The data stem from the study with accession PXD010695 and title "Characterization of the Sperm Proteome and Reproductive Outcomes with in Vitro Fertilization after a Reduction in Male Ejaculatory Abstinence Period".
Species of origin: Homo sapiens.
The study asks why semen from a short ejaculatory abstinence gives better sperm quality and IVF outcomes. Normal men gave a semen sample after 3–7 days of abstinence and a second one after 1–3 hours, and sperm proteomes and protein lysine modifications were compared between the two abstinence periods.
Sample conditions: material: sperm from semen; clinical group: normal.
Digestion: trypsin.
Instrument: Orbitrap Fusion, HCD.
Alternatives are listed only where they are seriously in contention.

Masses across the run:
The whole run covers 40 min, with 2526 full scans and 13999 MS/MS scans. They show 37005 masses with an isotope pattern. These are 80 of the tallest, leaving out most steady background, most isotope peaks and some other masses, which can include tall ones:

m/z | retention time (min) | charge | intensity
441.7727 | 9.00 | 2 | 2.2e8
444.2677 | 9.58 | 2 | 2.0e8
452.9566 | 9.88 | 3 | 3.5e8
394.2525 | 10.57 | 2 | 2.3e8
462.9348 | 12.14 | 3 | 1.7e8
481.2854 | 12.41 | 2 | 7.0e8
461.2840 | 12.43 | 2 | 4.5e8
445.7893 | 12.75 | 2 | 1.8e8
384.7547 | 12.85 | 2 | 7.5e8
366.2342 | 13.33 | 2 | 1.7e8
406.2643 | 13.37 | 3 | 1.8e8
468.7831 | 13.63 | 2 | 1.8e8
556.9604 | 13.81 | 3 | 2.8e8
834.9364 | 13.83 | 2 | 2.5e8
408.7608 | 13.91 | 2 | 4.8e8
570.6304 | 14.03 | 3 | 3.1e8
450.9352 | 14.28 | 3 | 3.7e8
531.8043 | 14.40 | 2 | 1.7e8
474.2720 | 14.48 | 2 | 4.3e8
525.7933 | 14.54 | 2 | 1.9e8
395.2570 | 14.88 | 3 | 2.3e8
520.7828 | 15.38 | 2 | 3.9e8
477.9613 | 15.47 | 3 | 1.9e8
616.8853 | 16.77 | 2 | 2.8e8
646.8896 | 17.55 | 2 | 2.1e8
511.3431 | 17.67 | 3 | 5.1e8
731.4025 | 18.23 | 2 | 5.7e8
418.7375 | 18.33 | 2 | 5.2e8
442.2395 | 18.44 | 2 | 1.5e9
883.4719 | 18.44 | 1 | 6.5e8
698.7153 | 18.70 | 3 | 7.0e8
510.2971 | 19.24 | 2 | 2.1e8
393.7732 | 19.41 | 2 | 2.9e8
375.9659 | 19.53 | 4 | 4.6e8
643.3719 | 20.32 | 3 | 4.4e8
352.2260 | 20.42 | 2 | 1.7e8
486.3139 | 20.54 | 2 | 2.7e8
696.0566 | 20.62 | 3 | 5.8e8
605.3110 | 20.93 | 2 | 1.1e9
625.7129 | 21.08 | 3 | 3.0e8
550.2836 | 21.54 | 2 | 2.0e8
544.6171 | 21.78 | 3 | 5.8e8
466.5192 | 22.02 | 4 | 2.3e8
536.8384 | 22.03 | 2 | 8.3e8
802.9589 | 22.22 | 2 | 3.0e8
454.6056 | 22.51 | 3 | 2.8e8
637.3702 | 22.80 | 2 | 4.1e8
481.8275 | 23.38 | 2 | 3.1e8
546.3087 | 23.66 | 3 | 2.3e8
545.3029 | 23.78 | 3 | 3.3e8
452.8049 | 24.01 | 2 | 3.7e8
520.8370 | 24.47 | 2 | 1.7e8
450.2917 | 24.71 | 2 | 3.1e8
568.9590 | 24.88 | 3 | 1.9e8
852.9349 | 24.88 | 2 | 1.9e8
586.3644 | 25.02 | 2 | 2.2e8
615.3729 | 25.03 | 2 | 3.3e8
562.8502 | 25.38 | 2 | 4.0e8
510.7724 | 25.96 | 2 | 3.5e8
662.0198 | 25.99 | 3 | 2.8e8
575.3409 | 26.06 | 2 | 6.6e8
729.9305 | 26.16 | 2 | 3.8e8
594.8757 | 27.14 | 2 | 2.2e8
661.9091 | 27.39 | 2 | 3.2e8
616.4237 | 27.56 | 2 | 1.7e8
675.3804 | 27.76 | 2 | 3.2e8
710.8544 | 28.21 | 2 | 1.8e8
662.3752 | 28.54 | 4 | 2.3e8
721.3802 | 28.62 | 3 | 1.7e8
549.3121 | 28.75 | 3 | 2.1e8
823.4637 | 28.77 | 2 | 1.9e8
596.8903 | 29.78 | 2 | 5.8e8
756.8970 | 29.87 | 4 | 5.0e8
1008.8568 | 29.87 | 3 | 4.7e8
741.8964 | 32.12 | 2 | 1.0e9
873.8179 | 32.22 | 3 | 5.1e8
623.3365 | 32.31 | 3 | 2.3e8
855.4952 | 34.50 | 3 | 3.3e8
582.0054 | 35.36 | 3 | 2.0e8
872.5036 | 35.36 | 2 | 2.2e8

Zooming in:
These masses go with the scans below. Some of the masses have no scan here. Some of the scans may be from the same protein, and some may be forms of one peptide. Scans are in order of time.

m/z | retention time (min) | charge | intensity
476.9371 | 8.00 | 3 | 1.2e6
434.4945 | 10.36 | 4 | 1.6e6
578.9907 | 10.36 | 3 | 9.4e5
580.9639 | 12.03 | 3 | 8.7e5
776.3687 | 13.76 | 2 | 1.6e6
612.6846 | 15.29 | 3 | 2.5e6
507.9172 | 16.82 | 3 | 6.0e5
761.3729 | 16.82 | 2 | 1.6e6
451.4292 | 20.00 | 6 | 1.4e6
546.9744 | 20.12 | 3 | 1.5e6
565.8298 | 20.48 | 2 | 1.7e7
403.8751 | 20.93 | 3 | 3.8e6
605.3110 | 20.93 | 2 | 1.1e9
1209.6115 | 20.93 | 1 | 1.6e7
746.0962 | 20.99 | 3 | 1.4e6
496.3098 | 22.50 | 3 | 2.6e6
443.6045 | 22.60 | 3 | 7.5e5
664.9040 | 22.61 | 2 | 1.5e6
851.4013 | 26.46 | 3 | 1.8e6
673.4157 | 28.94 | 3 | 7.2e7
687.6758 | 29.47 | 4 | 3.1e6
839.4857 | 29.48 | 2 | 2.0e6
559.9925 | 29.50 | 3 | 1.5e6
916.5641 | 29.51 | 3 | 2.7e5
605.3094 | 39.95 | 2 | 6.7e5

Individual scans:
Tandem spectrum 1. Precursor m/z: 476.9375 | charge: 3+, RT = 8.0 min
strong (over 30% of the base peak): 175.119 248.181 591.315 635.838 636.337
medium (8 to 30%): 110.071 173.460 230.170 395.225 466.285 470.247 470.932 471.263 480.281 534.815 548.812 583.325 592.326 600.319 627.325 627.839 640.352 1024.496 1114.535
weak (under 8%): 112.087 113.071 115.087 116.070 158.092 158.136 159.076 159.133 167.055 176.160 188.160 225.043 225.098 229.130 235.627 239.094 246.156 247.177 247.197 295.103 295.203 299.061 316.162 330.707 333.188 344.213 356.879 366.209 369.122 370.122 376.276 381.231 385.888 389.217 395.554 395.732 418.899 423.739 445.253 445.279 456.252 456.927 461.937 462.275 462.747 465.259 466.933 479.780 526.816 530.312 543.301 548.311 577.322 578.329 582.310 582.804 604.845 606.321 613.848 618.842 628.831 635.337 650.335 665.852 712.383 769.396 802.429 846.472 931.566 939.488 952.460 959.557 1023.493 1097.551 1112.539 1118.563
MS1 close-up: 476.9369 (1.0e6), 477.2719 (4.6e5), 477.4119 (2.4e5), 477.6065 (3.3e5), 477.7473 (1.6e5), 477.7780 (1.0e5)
Peptide call: [TMT6plex]-LMERSIHSAR, 60%
Explained peaks:
- immonium H, 110.071
- immonium R-NH3, 112.087
- y_1-NH3, 158.092
- y_1, 175.119
- y_2-NH3, 229.130
- intact tag, 230.170
- y_4(2+), 235.627
- y_2, 246.156
- y_3-NH3, 316.162
- y_3, 333.188
- b_5(2+), 423.739
- y_4, 470.247
- prec-H2O(3+), 470.932
- prec-NH3(3+), 471.263
- b_6(2+), 480.281
- b_7(2+), 548.812
- y_5, 583.325
- b_8(2+), 592.326
- b_9-H2O(2+), 618.842
- b_9(2+), 627.839
- b_5, 846.472
- a_6, 931.566
- b_6, 959.557

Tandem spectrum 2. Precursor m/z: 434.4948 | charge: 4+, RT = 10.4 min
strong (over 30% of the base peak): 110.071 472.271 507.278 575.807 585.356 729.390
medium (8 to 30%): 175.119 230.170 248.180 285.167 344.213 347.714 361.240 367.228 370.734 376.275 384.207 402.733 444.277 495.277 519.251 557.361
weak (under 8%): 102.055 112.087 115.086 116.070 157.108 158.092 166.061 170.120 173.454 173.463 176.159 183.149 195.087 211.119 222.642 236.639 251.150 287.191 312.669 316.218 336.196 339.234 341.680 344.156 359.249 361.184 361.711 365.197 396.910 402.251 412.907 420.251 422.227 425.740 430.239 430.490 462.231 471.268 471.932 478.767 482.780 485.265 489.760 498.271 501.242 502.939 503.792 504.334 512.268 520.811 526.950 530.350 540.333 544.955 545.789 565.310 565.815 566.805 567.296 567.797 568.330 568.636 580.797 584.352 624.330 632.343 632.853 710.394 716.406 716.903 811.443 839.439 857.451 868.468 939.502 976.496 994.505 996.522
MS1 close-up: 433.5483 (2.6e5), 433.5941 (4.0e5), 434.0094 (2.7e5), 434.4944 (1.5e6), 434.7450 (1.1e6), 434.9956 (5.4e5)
Peptide call: [TMT6plex]-GGQLHGARPLGTGER, 99%
Explained peaks:
- immonium E, 102.055
- immonium H, 110.071
- immonium R-NH3, 112.087
- y_1-H2O, 157.108
- y_1-NH3, 158.092
- y_1, 175.119
- internal-HG, 195.087
- intact tag, 230.170
- internal-LH, 251.150
- internal-GAR, 285.167
- b_1, 287.191
- a_2, 316.218
- b_8(3+), 336.196
- y_3-NH3, 344.156
- b_2, 344.213
- y_3, 361.184
- b_5(2+), 361.711
- y_7(2+), 365.197
- y_11(3+), 384.207
- internal-HGAR, 422.227
- b_7(2+), 425.740
- prec-NH3(4+), 430.239
- prec-NH3(4+) M+1, 430.490
- a_3, 444.277
- y_4, 462.231
- b_3, 472.271
- y_9(2+), 478.767
- b_8-NH3(2+), 495.277
- y_10-H2O(2+), 498.271
- y_5-H2O, 501.242
- b_8(2+), 503.792
- y_10(2+), 507.278
- y_5, 519.251
- a_4, 557.361
- y_11-H2O(2+), 566.805
- y_11-NH3(2+), 567.296
- y_11-NH3(2+) M+1, 567.797
- b_4-NH3, 568.330
- y_11(2+), 575.807
- b_4, 585.356
- y_6, 632.343
- b_13(2+), 716.406
- b_13(2+) M+1, 716.903
- y_7, 729.390
- y_8-NH3, 868.468
- y_9-NH3, 939.502
- y_10-NH3, 996.522

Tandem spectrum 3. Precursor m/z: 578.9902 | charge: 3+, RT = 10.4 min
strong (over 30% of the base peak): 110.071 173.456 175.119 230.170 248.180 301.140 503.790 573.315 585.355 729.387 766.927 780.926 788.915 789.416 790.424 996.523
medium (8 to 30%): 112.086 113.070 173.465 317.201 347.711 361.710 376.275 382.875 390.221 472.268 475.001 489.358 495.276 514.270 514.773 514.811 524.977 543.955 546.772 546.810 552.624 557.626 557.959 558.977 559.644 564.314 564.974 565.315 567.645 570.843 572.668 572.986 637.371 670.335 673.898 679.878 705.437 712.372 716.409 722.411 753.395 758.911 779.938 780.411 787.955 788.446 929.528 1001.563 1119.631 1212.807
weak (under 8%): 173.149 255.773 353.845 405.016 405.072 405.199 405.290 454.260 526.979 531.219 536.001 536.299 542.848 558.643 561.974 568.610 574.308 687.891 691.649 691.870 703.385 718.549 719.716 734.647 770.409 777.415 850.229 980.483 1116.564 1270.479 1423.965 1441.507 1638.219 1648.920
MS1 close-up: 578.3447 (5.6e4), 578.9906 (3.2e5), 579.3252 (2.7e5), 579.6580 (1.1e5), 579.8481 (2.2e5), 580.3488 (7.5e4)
Same neutral mass as scan 2, at another charge and at about the same time. The peaks in common include that scan's b_3, b_4, b_5(2+), b_8(2+), b_13(2+), y_1 and y_7.
Peptide call: [TMT6plex]-GGQLHGARPLGTGER, 99%
Explained peaks:
- immonium H, 110.071
- immonium R-NH3, 112.086
- y_1, 175.119
- intact tag, 230.170
- b_5(2+), 361.710
- b_6(2+), 390.221
- b_3-H2O, 454.260
- b_3, 472.268
- b_8-NH3(2+), 495.276
- b_8(2+), 503.790
- prec-H2O(3+), 572.986
- prec-NH3(3+), 573.315
- b_4, 585.355
- b_11(2+), 637.371
- b_12(2+), 687.891
- b_13(2+), 716.409
- b_5, 722.411
- y_7, 729.387
- b_14(2+), 780.926
- y_10-NH3, 996.523

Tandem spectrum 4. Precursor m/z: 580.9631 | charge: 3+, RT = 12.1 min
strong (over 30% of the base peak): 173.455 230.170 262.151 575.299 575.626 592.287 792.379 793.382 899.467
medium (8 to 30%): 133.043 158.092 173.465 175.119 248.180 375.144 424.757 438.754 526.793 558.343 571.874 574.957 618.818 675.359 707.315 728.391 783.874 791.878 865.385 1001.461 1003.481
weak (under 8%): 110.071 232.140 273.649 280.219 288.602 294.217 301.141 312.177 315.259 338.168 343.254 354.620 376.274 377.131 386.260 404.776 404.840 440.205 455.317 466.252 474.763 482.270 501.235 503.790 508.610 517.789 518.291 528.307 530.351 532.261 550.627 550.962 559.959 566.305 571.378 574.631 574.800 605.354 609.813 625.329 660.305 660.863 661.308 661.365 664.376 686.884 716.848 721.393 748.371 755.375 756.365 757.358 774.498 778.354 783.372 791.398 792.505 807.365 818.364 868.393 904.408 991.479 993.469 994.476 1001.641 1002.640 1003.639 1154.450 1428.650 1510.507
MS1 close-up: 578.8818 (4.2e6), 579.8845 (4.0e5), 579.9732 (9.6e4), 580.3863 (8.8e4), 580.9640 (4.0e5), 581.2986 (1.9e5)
Peptide call: [TMT6plex]-K[TMT6plex]C[Carbamidomethyl]ESAN[Deamidated]SIC[Carbamidomethyl]GR, 99%
Explained peaks:
- immonium C(cam), 133.043
- y_1-NH3, 158.092
- y_1, 175.119
- intact tag, 230.170
- y_2, 232.140
- b_1(2+), 294.217
- y_3-NH3, 375.144
- b_3(2+), 438.754
- b_4(2+), 482.270
- b_5(2+), 517.789
- b_5(2+) M+1, 518.291
- prec-H2O(3+), 574.957
- b_6(2+), 575.299
- y_5, 592.287
- b_7-H2O(2+), 609.813
- b_7(2+), 618.818
- b_8(2+), 675.359
- y_6, 707.315
- b_9(2+), 755.375
- y_7, 778.354
- y_8, 865.385
- y_10, 1154.450

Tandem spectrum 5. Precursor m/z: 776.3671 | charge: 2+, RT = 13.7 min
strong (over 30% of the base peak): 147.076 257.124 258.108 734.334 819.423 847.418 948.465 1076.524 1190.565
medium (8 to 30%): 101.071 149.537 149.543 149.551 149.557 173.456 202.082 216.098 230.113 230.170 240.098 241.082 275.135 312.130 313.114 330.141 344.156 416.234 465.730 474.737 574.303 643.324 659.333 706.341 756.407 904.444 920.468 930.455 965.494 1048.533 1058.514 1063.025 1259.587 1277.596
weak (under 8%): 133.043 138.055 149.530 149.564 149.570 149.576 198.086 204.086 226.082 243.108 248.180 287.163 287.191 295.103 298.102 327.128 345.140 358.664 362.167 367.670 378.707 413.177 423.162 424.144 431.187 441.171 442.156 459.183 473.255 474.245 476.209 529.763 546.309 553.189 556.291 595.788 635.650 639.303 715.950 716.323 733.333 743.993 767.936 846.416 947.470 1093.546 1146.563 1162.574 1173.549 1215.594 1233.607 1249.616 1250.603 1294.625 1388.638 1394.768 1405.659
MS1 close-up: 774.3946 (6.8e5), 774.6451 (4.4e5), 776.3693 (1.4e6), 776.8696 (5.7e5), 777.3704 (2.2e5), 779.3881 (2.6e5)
Peptide call: [TMT6plex]-GEGTC[Carbamidomethyl]ITQNSQQ, 99%
Explained peaks:
- immonium Q, 101.071
- immonium C(cam), 133.043
- y_1, 147.076
- internal-SQ-H2O, 198.086
- internal-NS, 202.082
- internal-SQ, 216.098
- internal-TQ, 230.113
- intact tag, 230.170
- internal-QN, 243.108
- y_2-H2O, 257.124
- y_2-NH3, 258.108
- y_2, 275.135
- b_1, 287.191
- internal-QNS-H2O, 312.130
- internal-QNS, 330.141
- y_3-H2O, 344.156
- y_3-NH3, 345.140
- y_3, 362.167
- b_2, 416.234
- internal-TQNS, 431.187
- y_4-NH3, 459.183
- b_3, 473.255
- y_4, 476.209
- a_4, 546.309
- b_4-H2O, 556.291
- b_4, 574.303
- a_5, 706.341
- b_5-H2O, 716.323
- b_5, 734.334
- a_6, 819.423
- b_6, 847.418
- a_7, 920.468
- b_7-H2O, 930.455
- b_7, 948.465
- a_8, 1048.533
- b_8-H2O, 1058.514
- b_8, 1076.524
- a_9, 1162.574
- b_9-NH3, 1173.549
- b_9, 1190.565
- b_10-H2O, 1259.587
- b_10, 1277.596
- b_11-NH3, 1388.638
- b_11, 1405.659

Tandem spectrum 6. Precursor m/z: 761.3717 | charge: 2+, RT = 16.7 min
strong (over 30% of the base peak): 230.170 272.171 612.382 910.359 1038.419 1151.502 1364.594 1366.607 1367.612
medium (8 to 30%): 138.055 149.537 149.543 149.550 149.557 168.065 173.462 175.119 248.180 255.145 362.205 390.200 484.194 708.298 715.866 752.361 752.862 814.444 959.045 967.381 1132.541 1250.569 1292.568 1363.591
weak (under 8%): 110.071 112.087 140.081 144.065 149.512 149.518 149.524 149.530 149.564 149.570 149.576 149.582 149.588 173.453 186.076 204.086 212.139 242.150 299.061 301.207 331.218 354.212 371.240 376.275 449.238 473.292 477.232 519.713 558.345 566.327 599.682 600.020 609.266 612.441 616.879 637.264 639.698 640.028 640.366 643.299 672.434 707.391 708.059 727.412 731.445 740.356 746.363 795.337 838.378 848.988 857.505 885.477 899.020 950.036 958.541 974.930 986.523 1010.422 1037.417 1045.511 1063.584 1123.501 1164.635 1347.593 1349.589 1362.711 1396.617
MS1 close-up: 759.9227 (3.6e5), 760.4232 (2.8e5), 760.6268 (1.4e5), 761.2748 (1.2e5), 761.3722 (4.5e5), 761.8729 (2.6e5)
Peptide call: [TMT6plex]-C[Carbamidomethyl]SC[Carbamidomethyl]ASDGALVPR, 99%
Explained peaks:
- immonium R-NH3, 112.087
- y_1, 175.119
- intact tag, 230.170
- internal-GAL, 242.150
- y_2-NH3, 255.145
- y_2, 272.171
- y_3-NH3, 354.212
- a_1, 362.205
- y_3, 371.240
- b_1, 390.200
- a_2, 449.238
- b_2, 477.232
- a_3, 609.266
- y_6, 612.382
- b_3, 637.264
- b_4, 708.298
- y_7, 727.412
- prec-H2O(2+), 752.361
- prec-NH3(2+), 752.862
- b_5, 795.337
- y_8, 814.444
- y_9, 885.477
- b_6, 910.359
- b_7, 967.381
- a_8, 1010.422
- b_8, 1038.419
- y_10, 1045.511
- a_9, 1123.501
- y_11, 1132.541
- b_9, 1151.502
- b_10, 1250.569

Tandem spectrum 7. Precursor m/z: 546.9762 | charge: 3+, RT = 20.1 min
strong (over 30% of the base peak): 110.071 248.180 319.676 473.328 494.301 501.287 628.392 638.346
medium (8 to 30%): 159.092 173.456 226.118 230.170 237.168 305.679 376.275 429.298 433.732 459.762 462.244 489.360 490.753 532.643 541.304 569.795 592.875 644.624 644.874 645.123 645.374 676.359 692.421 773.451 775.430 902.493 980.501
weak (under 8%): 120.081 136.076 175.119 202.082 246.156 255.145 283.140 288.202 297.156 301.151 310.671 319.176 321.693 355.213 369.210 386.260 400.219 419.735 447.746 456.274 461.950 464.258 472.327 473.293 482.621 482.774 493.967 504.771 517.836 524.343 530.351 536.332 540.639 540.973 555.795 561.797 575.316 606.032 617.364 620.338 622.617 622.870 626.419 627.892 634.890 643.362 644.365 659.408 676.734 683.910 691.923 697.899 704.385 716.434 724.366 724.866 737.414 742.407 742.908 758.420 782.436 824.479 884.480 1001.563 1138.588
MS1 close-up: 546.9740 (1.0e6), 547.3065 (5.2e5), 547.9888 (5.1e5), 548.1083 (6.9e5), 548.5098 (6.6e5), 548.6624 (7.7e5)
Peptide call: [TMT6plex]-GVN[Deamidated]HVEGGWPK[TMT6plex], 90%
Explained peaks:
- immonium H, 110.071
- immonium W, 159.092
- intact tag, 230.170
- y_2(2+), 237.168
- b_4-H2O(2+), 310.671
- b_4(2+), 319.676
- y_3-NH3(2+), 321.693
- b_5(2+), 369.210
- y_1, 376.275
- b_2, 386.260
- b_6(2+), 433.732
- b_7(2+), 462.244
- a_3, 473.293
- y_2, 473.328
- b_8(2+), 490.753
- b_3, 501.287
- prec-H2O(3+), 540.973
- b_4-H2O, 620.338
- b_4, 638.346
- y_3, 659.408
- y_4, 716.434
- b_5, 737.414
- y_5, 773.451
- y_6-H2O, 884.480
- y_6, 902.493
- b_8, 980.501
- y_7, 1001.563

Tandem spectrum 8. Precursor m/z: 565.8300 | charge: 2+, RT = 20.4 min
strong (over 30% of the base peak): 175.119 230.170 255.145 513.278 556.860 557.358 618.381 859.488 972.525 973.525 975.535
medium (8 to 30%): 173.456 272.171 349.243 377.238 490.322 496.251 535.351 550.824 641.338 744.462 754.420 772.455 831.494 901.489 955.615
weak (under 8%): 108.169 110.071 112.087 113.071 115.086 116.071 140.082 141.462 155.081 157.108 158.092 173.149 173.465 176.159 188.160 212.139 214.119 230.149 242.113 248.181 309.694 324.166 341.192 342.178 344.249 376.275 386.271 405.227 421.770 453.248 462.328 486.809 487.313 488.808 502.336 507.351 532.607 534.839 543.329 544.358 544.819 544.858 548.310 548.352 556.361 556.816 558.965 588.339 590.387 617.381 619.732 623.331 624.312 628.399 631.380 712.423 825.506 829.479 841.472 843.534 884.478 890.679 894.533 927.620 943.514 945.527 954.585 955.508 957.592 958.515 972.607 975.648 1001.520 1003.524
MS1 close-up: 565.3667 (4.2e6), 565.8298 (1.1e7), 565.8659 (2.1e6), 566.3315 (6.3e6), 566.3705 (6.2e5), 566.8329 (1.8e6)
Peptide call: [TMT6plex]-FLQPGSPR, 99%
Explained peaks:
- immonium R-NH3, 112.087
- y_1-H2O, 157.108
- y_1-NH3, 158.092
- y_1, 175.119
- intact tag, 230.170
- internal-PGS, 242.113
- y_2-NH3, 255.145
- y_2, 272.171
- y_3-H2O, 341.192
- y_3-NH3, 342.178
- a_1, 349.243
- b_1, 377.238
- a_2, 462.328
- b_2, 490.322
- y_5-NH3, 496.251
- y_5, 513.278
- a_3, 590.387
- b_3, 618.381
- y_6-H2O, 623.331
- y_6-NH3, 624.312
- y_6, 641.338
- a_5, 744.462
- y_7, 754.420
- b_5, 772.455
- a_6, 831.494
- b_6-H2O, 841.472
- b_6, 859.488

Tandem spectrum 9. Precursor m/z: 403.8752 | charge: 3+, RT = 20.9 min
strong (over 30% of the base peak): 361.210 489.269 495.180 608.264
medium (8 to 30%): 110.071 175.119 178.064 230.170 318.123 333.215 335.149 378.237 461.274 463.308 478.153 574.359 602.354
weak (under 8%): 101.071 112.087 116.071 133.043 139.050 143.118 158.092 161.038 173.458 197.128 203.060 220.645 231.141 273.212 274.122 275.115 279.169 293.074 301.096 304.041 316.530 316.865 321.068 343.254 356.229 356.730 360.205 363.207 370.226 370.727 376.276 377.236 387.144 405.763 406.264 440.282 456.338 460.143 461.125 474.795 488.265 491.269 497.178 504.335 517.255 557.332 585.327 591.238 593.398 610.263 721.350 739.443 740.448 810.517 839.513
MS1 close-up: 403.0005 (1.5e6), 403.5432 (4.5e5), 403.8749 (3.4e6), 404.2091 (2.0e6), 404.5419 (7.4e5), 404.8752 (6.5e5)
Peptide call: [TMT6plex]-MQIIC[Carbamidomethyl]C[Carbamidomethyl]R, 99%
Explained peaks:
- immonium Q, 101.071
- immonium R-NH3, 112.087
- immonium C(cam), 133.043
- y_1-NH3, 158.092
- y_1, 175.119
- intact tag, 230.170
- internal-IC[Carbamidomethyl], 274.122
- internal-C[Carbamidomethyl]C[Carbamidomethyl]-CO, 293.074
- y_2-NH3, 318.123
- internal-C[Carbamidomethyl]C[Carbamidomethyl], 321.068
- a_1, 333.215
- y_2, 335.149
- b_1, 361.210
- a_2, 461.274
- y_3-NH3, 478.153
- b_2, 489.269
- y_3, 495.180
- a_3, 574.359
- b_3-NH3, 585.327
- y_4-NH3, 591.238
- b_3, 602.354
- y_4, 608.264
- y_5, 721.350

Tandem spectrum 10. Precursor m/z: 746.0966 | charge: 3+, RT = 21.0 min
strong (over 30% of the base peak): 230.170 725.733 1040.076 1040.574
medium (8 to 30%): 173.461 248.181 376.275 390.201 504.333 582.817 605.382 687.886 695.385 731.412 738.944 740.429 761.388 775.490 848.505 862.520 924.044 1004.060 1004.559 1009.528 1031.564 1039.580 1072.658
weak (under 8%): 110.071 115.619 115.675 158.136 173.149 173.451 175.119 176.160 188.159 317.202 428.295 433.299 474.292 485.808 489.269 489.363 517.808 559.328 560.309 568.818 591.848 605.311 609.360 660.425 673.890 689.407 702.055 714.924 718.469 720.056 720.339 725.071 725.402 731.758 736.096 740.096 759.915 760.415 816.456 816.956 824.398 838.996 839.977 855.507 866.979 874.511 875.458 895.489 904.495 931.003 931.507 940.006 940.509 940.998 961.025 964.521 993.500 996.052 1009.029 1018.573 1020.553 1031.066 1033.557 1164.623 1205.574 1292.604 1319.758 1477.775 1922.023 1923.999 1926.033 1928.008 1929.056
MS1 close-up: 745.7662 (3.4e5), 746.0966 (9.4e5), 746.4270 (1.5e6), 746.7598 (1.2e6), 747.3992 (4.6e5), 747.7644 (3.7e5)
Peptide call: [TMT6plex]-C[Carbamidomethyl]VAC[Carbamidomethyl]SK[TMT6plex]PISGLTGAK[TMT6plex], 99%
Explained peaks:
- intact tag, 230.170
- y_1, 376.275
- b_1, 390.201
- b_2, 489.269
- y_3, 504.333
- b_3, 560.309
- b_6(2+), 582.817
- y_4, 605.382
- b_8(2+), 687.886
- y_5, 718.469
- b_4, 720.339
- b_9(2+), 731.412
- prec-H2O(3+), 740.096
- prec-NH3(3+), 740.429
- b_10(2+), 759.915
- y_6, 775.490
- b_11(2+), 816.456
- b_11(2+) M+1, 816.956
- y_12(2+), 838.996
- y_7, 862.520
- b_12(2+), 866.979
- y_13(2+), 874.511
- b_13(2+), 895.489
- y_14(2+), 924.044
- b_14(2+), 931.003
- b_14(2+) M+1, 931.507
- y_9, 1072.658
- b_6, 1164.623
Looks chimeric with: [TMT6plex]-K[TMT6plex]M[Oxidation]NVSPDVNYEELAR/3 at m/z 747.06, with y_1 175.119, b_3 848.505, y_8 993.500, y_10 1205.574, y_11 1292.604

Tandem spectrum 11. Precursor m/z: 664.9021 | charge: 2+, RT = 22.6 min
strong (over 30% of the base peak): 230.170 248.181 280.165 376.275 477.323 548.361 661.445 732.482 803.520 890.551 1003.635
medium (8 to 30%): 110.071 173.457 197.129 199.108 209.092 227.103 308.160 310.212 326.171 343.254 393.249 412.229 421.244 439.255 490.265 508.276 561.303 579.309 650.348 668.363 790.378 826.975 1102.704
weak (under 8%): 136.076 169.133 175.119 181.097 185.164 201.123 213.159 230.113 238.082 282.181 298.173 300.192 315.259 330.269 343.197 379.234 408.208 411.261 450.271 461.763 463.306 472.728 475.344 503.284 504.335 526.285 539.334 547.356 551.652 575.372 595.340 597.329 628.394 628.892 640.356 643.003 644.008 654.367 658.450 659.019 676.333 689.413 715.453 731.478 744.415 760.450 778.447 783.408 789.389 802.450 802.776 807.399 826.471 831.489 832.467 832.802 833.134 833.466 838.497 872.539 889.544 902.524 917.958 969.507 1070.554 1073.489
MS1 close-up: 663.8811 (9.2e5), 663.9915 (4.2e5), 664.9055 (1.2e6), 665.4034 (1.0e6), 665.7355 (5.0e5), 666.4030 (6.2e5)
Peptide call: EPVLSAAIATK[TMT6plex], 99%
Explained peaks:
- internal-PV-CO, 169.133
- internal-VL-CO, 185.164
- internal-PV, 197.129
- a_2, 199.108
- internal-LS, 201.123
- b_2-H2O, 209.092
- internal-VL, 213.159
- b_2, 227.103
- internal-SAA, 230.113
- intact tag, 230.170
- internal-VLS-H2O, 282.181
- a_3, 298.173
- internal-VLS, 300.192
- b_3-H2O, 308.160
- internal-PVL, 310.212
- b_3, 326.171
- internal-LSAA, 343.197
- y_1, 376.275
- a_4, 411.261
- b_4-H2O, 421.244
- b_4, 439.255
- y_2, 477.323
- b_5-H2O, 508.276
- b_5, 526.285
- y_3, 548.361
- b_6-H2O, 579.309
- b_6, 597.329
- b_7-H2O, 650.348
- y_4, 661.445
- b_7, 668.363
- y_5-NH3, 715.453
- y_5, 732.482
- y_6, 803.520
- y_7-H2O, 872.539
- y_7, 890.551
- y_8, 1003.635
- y_9, 1102.704

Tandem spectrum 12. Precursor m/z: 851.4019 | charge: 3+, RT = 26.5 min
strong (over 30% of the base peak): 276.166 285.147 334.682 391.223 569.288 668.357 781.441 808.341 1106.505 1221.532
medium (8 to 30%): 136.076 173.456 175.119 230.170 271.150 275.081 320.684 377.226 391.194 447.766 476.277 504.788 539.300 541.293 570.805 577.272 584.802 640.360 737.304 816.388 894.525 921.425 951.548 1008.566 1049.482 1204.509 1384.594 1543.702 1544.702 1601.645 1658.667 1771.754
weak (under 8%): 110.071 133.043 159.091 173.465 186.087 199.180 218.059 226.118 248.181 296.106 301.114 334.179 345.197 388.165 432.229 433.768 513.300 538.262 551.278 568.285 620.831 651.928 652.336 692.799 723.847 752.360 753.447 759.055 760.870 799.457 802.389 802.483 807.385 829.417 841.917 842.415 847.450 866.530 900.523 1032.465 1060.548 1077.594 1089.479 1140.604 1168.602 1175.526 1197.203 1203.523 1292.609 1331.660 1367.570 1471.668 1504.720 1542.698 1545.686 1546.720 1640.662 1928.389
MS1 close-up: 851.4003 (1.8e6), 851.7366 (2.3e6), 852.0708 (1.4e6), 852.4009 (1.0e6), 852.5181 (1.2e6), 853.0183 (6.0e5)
Peptide call: [TMT6plex]-DSHVLLGGC[Carbamidomethyl]YN[Deamidated]GQIAC[Carbamidomethyl]WDTR, 99%
Explained peaks:
- immonium H, 110.071
- immonium C(cam), 133.043
- immonium Y, 136.076
- immonium W, 159.091
- y_1, 175.119
- internal-GQ, 186.087
- internal-GC[Carbamidomethyl], 218.059
- intact tag, 230.170
- internal-GGC[Carbamidomethyl], 275.081
- y_2, 276.166
- b_3(2+), 285.147
- internal-N[Deamidated]GQ, 301.114
- b_4(2+), 334.682
- b_1, 345.197
- internal-LGGC[Carbamidomethyl], 388.165
- y_3, 391.194
- b_5(2+), 391.223
- b_2, 432.229
- b_6(2+), 447.766
- b_7(2+), 476.277
- b_8(2+), 504.788
- a_3, 541.293
- b_3-H2O, 551.278
- b_3, 569.288
- y_4, 577.272
- b_9(2+), 584.802
- a_4, 640.360
- b_4, 668.357
- y_11(2+), 692.799
- b_11(2+), 723.847
- y_5, 737.304
- b_12(2+), 752.360
- a_5, 753.447
- b_5, 781.441
- b_13-H2O(2+), 807.385
- y_6, 808.341
- b_13(2+), 816.388
- a_6, 866.530
- b_6, 894.525
- y_7, 921.425
- b_7, 951.548
- b_8, 1008.566
- y_8-NH3, 1032.465
- y_8, 1049.482
- y_9-NH3, 1089.479
- y_9, 1106.505
- a_9, 1140.604
- b_9, 1168.602
- y_10-H2O, 1203.523
- y_10-NH3, 1204.509
- y_10, 1221.532
- b_10, 1331.660
- y_11-NH3, 1367.570
- y_11, 1384.594
- y_13, 1601.645
- y_14-H2O, 1640.662
- y_14, 1658.667
- y_15, 1771.754

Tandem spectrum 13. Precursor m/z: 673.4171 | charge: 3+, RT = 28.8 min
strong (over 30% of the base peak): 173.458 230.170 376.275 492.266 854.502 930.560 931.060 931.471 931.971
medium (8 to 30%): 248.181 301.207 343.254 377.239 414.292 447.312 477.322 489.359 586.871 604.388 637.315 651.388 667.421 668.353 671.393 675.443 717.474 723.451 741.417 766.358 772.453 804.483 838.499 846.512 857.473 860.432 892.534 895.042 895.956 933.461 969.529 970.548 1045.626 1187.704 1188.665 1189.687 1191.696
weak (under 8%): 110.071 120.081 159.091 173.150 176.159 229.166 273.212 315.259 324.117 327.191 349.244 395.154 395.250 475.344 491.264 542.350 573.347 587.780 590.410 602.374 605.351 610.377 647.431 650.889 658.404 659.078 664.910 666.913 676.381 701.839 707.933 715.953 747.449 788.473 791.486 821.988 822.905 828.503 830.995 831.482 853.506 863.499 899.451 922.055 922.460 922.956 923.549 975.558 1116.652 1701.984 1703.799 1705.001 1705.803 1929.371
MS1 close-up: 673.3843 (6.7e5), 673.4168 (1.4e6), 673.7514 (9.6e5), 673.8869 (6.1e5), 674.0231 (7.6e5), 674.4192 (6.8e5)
Peptide call: [TMT6plex]-ITELK[TMT6plex]EEIEVK[TMT6plex], 99%
Explained peaks:
- intact tag, 230.170
- a_1, 315.259
- b_1, 343.254
- y_1, 376.275
- y_2, 475.344
- b_3, 573.347
- b_6(2+), 586.871
- y_3, 604.388
- b_7(2+), 651.388
- y_7-NH3(2+), 658.404
- y_7(2+), 666.913
- prec-H2O(3+), 667.421
- b_8(2+), 707.933
- y_4, 717.474
- y_8(2+), 723.451
- b_9(2+), 772.453
- b_10(2+), 821.988
- y_5-H2O, 828.503
- y_10(2+), 838.499
- y_5, 846.512
- y_6, 975.558

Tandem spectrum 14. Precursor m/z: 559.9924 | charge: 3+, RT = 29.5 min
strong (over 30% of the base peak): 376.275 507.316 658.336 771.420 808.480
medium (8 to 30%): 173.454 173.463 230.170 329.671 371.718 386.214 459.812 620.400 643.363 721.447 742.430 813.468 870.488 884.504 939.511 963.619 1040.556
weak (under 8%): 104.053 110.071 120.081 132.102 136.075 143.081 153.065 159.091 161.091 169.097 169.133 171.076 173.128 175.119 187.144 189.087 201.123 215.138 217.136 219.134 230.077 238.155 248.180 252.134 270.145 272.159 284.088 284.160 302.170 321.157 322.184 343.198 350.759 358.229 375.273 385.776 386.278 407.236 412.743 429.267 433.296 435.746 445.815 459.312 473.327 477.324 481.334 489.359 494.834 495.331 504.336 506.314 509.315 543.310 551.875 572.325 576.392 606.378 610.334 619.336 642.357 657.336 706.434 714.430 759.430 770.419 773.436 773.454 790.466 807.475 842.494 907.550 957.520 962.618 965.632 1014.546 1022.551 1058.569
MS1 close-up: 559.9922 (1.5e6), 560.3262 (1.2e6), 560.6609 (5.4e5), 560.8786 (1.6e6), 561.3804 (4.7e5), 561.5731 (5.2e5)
Peptide call: [TMT6plex]-QANDLVSTLMK[TMT6plex], 99%
Explained peaks:
- immonium M, 104.053
- internal-ST-CO, 161.091
- internal-ST-H2O, 171.076
- internal-TL-CO, 187.144
- internal-ST, 189.087
- internal-TL, 215.138
- internal-ND, 230.077
- intact tag, 230.170
- internal-STL-H2O, 284.160
- internal-STL, 302.170
- b_1, 358.229
- y_1, 376.275
- b_2, 429.267
- y_2, 507.316
- b_3, 543.310
- y_3, 620.400
- b_4, 658.336
- y_4, 721.447
- b_5, 771.420
- y_5-H2O, 790.466
- y_5, 808.480
- a_6, 842.494
- b_6, 870.488
- y_6, 907.550
- b_7-H2O, 939.511
- b_7, 957.520
- b_8-H2O, 1040.556
- b_8, 1058.569

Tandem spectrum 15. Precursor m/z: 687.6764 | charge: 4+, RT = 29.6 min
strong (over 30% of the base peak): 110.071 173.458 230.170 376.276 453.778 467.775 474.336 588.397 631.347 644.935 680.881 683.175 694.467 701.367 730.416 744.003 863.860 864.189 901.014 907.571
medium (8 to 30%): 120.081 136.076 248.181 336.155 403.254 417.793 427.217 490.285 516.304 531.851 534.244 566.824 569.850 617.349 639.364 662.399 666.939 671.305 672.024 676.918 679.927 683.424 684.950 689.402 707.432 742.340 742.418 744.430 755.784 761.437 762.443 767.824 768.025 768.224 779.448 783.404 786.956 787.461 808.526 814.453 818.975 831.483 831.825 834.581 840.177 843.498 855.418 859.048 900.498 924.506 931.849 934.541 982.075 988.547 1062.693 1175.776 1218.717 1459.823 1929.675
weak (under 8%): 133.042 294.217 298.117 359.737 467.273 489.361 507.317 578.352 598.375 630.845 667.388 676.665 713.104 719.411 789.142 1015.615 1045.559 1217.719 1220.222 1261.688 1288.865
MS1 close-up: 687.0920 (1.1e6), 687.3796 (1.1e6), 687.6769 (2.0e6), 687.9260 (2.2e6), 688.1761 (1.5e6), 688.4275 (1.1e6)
Peptide call: [TMT6plex]-K[TMT6plex]MSEPTEVVILDITK[TMT6plex]K[TMT6plex], 99%
Explained peaks:
- intact tag, 230.170
- b_1(2+), 294.217
- b_2(2+), 359.737
- y_1, 376.276
- b_3(2+), 403.254
- y_3(2+), 417.793
- internal-PTEV, 427.217
- b_4(2+), 467.775
- y_4(2+), 474.336
- b_5(2+), 516.304
- y_5(2+), 531.851
- b_6(2+), 566.824
- y_6(2+), 588.397
- b_7(2+), 631.347
- y_7(2+), 644.935
- b_8(2+), 680.881
- prec-H2O(4+), 683.175
- prec-NH3(4+), 683.424
- y_8(2+), 694.467
- b_9(2+), 730.416
- y_9(2+), 744.003
- b_10(2+), 786.956
- b_10(2+) M+1, 787.461
- y_10(2+), 808.526
- y_3, 834.581
- b_11(2+), 843.498
- y_11(2+), 859.048
- b_12(2+), 901.014
- y_12(2+), 907.571
- b_4, 934.541
- y_14(2+), 1015.615
- y_5, 1062.693
- y_6, 1175.776
- b_7, 1261.688
- y_7, 1288.865
- b_9, 1459.823

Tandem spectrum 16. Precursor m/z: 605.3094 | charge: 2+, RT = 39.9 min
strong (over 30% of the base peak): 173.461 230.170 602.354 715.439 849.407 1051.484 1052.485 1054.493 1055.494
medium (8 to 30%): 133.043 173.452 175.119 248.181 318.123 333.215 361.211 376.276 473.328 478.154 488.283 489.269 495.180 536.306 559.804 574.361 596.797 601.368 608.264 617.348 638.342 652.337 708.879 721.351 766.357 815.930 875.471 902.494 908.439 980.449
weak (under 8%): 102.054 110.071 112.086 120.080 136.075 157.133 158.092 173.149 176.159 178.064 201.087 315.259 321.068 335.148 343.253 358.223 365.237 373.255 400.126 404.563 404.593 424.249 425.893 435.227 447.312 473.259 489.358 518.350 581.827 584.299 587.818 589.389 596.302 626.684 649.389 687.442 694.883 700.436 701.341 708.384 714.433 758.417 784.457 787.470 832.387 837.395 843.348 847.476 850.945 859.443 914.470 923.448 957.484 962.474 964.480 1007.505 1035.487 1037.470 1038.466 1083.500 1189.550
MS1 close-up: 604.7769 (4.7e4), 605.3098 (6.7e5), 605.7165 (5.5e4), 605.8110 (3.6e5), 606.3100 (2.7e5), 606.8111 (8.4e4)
Same neutral mass as scan 9, at another charge, but 19 min later. Shared peaks include that scan's b_1, b_2, b_3, y_1, y_2, y_3, y_4 and y_5.
Peptide call: [TMT6plex]-MQIIC[Carbamidomethyl]C[Carbamidomethyl]R, 99%
Explained peaks:
- immonium R-NH3, 112.086
- immonium C(cam), 133.043
- y_1-NH3, 158.092
- y_1, 175.119
- intact tag, 230.170
- y_2-NH3, 318.123
- a_1, 333.215
- y_2, 335.148
- b_1, 361.211
- y_3-NH3, 478.154
- b_2, 489.269
- y_3, 495.180
- a_3, 574.361
- prec-H2O(2+), 596.302
- prec-NH3(2+), 596.797
- b_3, 602.354
- y_4, 608.264
- a_4, 687.442
- b_4, 715.439
- y_5, 721.351
- y_6-NH3, 832.387
- a_5, 847.476
- y_6, 849.407
- b_5, 875.471

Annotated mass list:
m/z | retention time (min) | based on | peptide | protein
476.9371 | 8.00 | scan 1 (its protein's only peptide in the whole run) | [TMT6plex]-LMERSIHSAR (uncertain) | TK2, if the peptide is right (rests on one peptide)
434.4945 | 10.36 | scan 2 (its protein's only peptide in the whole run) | [TMT6plex]-GGQLHGARPLGTGER | OGFOD2 (rests on one peptide)
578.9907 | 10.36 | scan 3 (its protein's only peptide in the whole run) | [TMT6plex]-GGQLHGARPLGTGER | OGFOD2 (rests on one peptide)
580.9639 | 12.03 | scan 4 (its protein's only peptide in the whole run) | [TMT6plex]-K[TMT6plex]C[Carbamidomethyl]ESAN[Deamidated]SIC[Carbamidomethyl]GR | ADAM30 (rests on one peptide)
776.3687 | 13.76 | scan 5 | [TMT6plex]-GEGTC[Carbamidomethyl]ITQNSQQ | ACRV1
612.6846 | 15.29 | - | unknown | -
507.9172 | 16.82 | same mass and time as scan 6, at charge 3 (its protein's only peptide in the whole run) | [TMT6plex]-C[Carbamidomethyl]SC[Carbamidomethyl]ASDGALVPR | LEFTY1 (or a close relative) (rests on one peptide)
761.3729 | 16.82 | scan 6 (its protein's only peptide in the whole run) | [TMT6plex]-C[Carbamidomethyl]SC[Carbamidomethyl]ASDGALVPR | LEFTY1 (or a close relative) (rests on one peptide)
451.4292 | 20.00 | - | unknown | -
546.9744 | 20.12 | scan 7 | [TMT6plex]-GVN[Deamidated]HVEGGWPK[TMT6plex] | DNAI2
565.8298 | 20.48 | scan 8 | [TMT6plex]-FLQPGSPR | GSTA1 (or a close relative)
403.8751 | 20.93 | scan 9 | [TMT6plex]-MQIIC[Carbamidomethyl]C[Carbamidomethyl]R | ACRV1
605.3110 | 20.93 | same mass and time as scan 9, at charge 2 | [TMT6plex]-MQIIC[Carbamidomethyl]C[Carbamidomethyl]R | ACRV1
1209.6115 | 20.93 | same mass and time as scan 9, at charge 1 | [TMT6plex]-MQIIC[Carbamidomethyl]C[Carbamidomethyl]R | ACRV1
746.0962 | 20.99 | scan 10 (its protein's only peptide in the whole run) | [TMT6plex]-C[Carbamidomethyl]VAC[Carbamidomethyl]SK[TMT6plex]PISGLTGAK[TMT6plex] | FHL5 (rests on one peptide)
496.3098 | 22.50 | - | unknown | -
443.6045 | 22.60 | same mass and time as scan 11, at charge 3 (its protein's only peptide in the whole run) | EPVLSAAIATK[TMT6plex] | CHKB (rests on one peptide)
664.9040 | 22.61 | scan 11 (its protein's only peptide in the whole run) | EPVLSAAIATK[TMT6plex] | CHKB (rests on one peptide)
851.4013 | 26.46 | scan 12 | [TMT6plex]-DSHVLLGGC[Carbamidomethyl]YN[Deamidated]GQIAC[Carbamidomethyl]WDTR | DNAI2
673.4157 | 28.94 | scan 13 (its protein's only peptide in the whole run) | [TMT6plex]-ITELK[TMT6plex]EEIEVK[TMT6plex] | PFDN4 (rests on one peptide)
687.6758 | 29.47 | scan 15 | [TMT6plex]-K[TMT6plex]MSEPTEVVILDITK[TMT6plex]K[TMT6plex] | DNAI2
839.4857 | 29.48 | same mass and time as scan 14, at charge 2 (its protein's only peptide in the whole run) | [TMT6plex]-QANDLVSTLMK[TMT6plex] | MYO1E (rests on one peptide)
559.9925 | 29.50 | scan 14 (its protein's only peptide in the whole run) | [TMT6plex]-QANDLVSTLMK[TMT6plex] | MYO1E (rests on one peptide)
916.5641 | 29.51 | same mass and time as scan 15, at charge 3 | [TMT6plex]-K[TMT6plex]MSEPTEVVILDITK[TMT6plex]K[TMT6plex] | DNAI2
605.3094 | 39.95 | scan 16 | [TMT6plex]-MQIIC[Carbamidomethyl]C[Carbamidomethyl]R | ACRV1

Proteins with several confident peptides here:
- Scans 5, 9 and 16: 2 peptides of Acrosomal protein SP-10 (ACRV1, P26436). These scans cover residues 205-216 and 251-257 of its 265 residues.
- Scans 7, 12 and 15: 3 peptides of Dynein axonemal intermediate chain 2 (DNAI2, Q9GZS0). These scans cover residues 73-83, 228-247 and 296-311 of its 605 residues.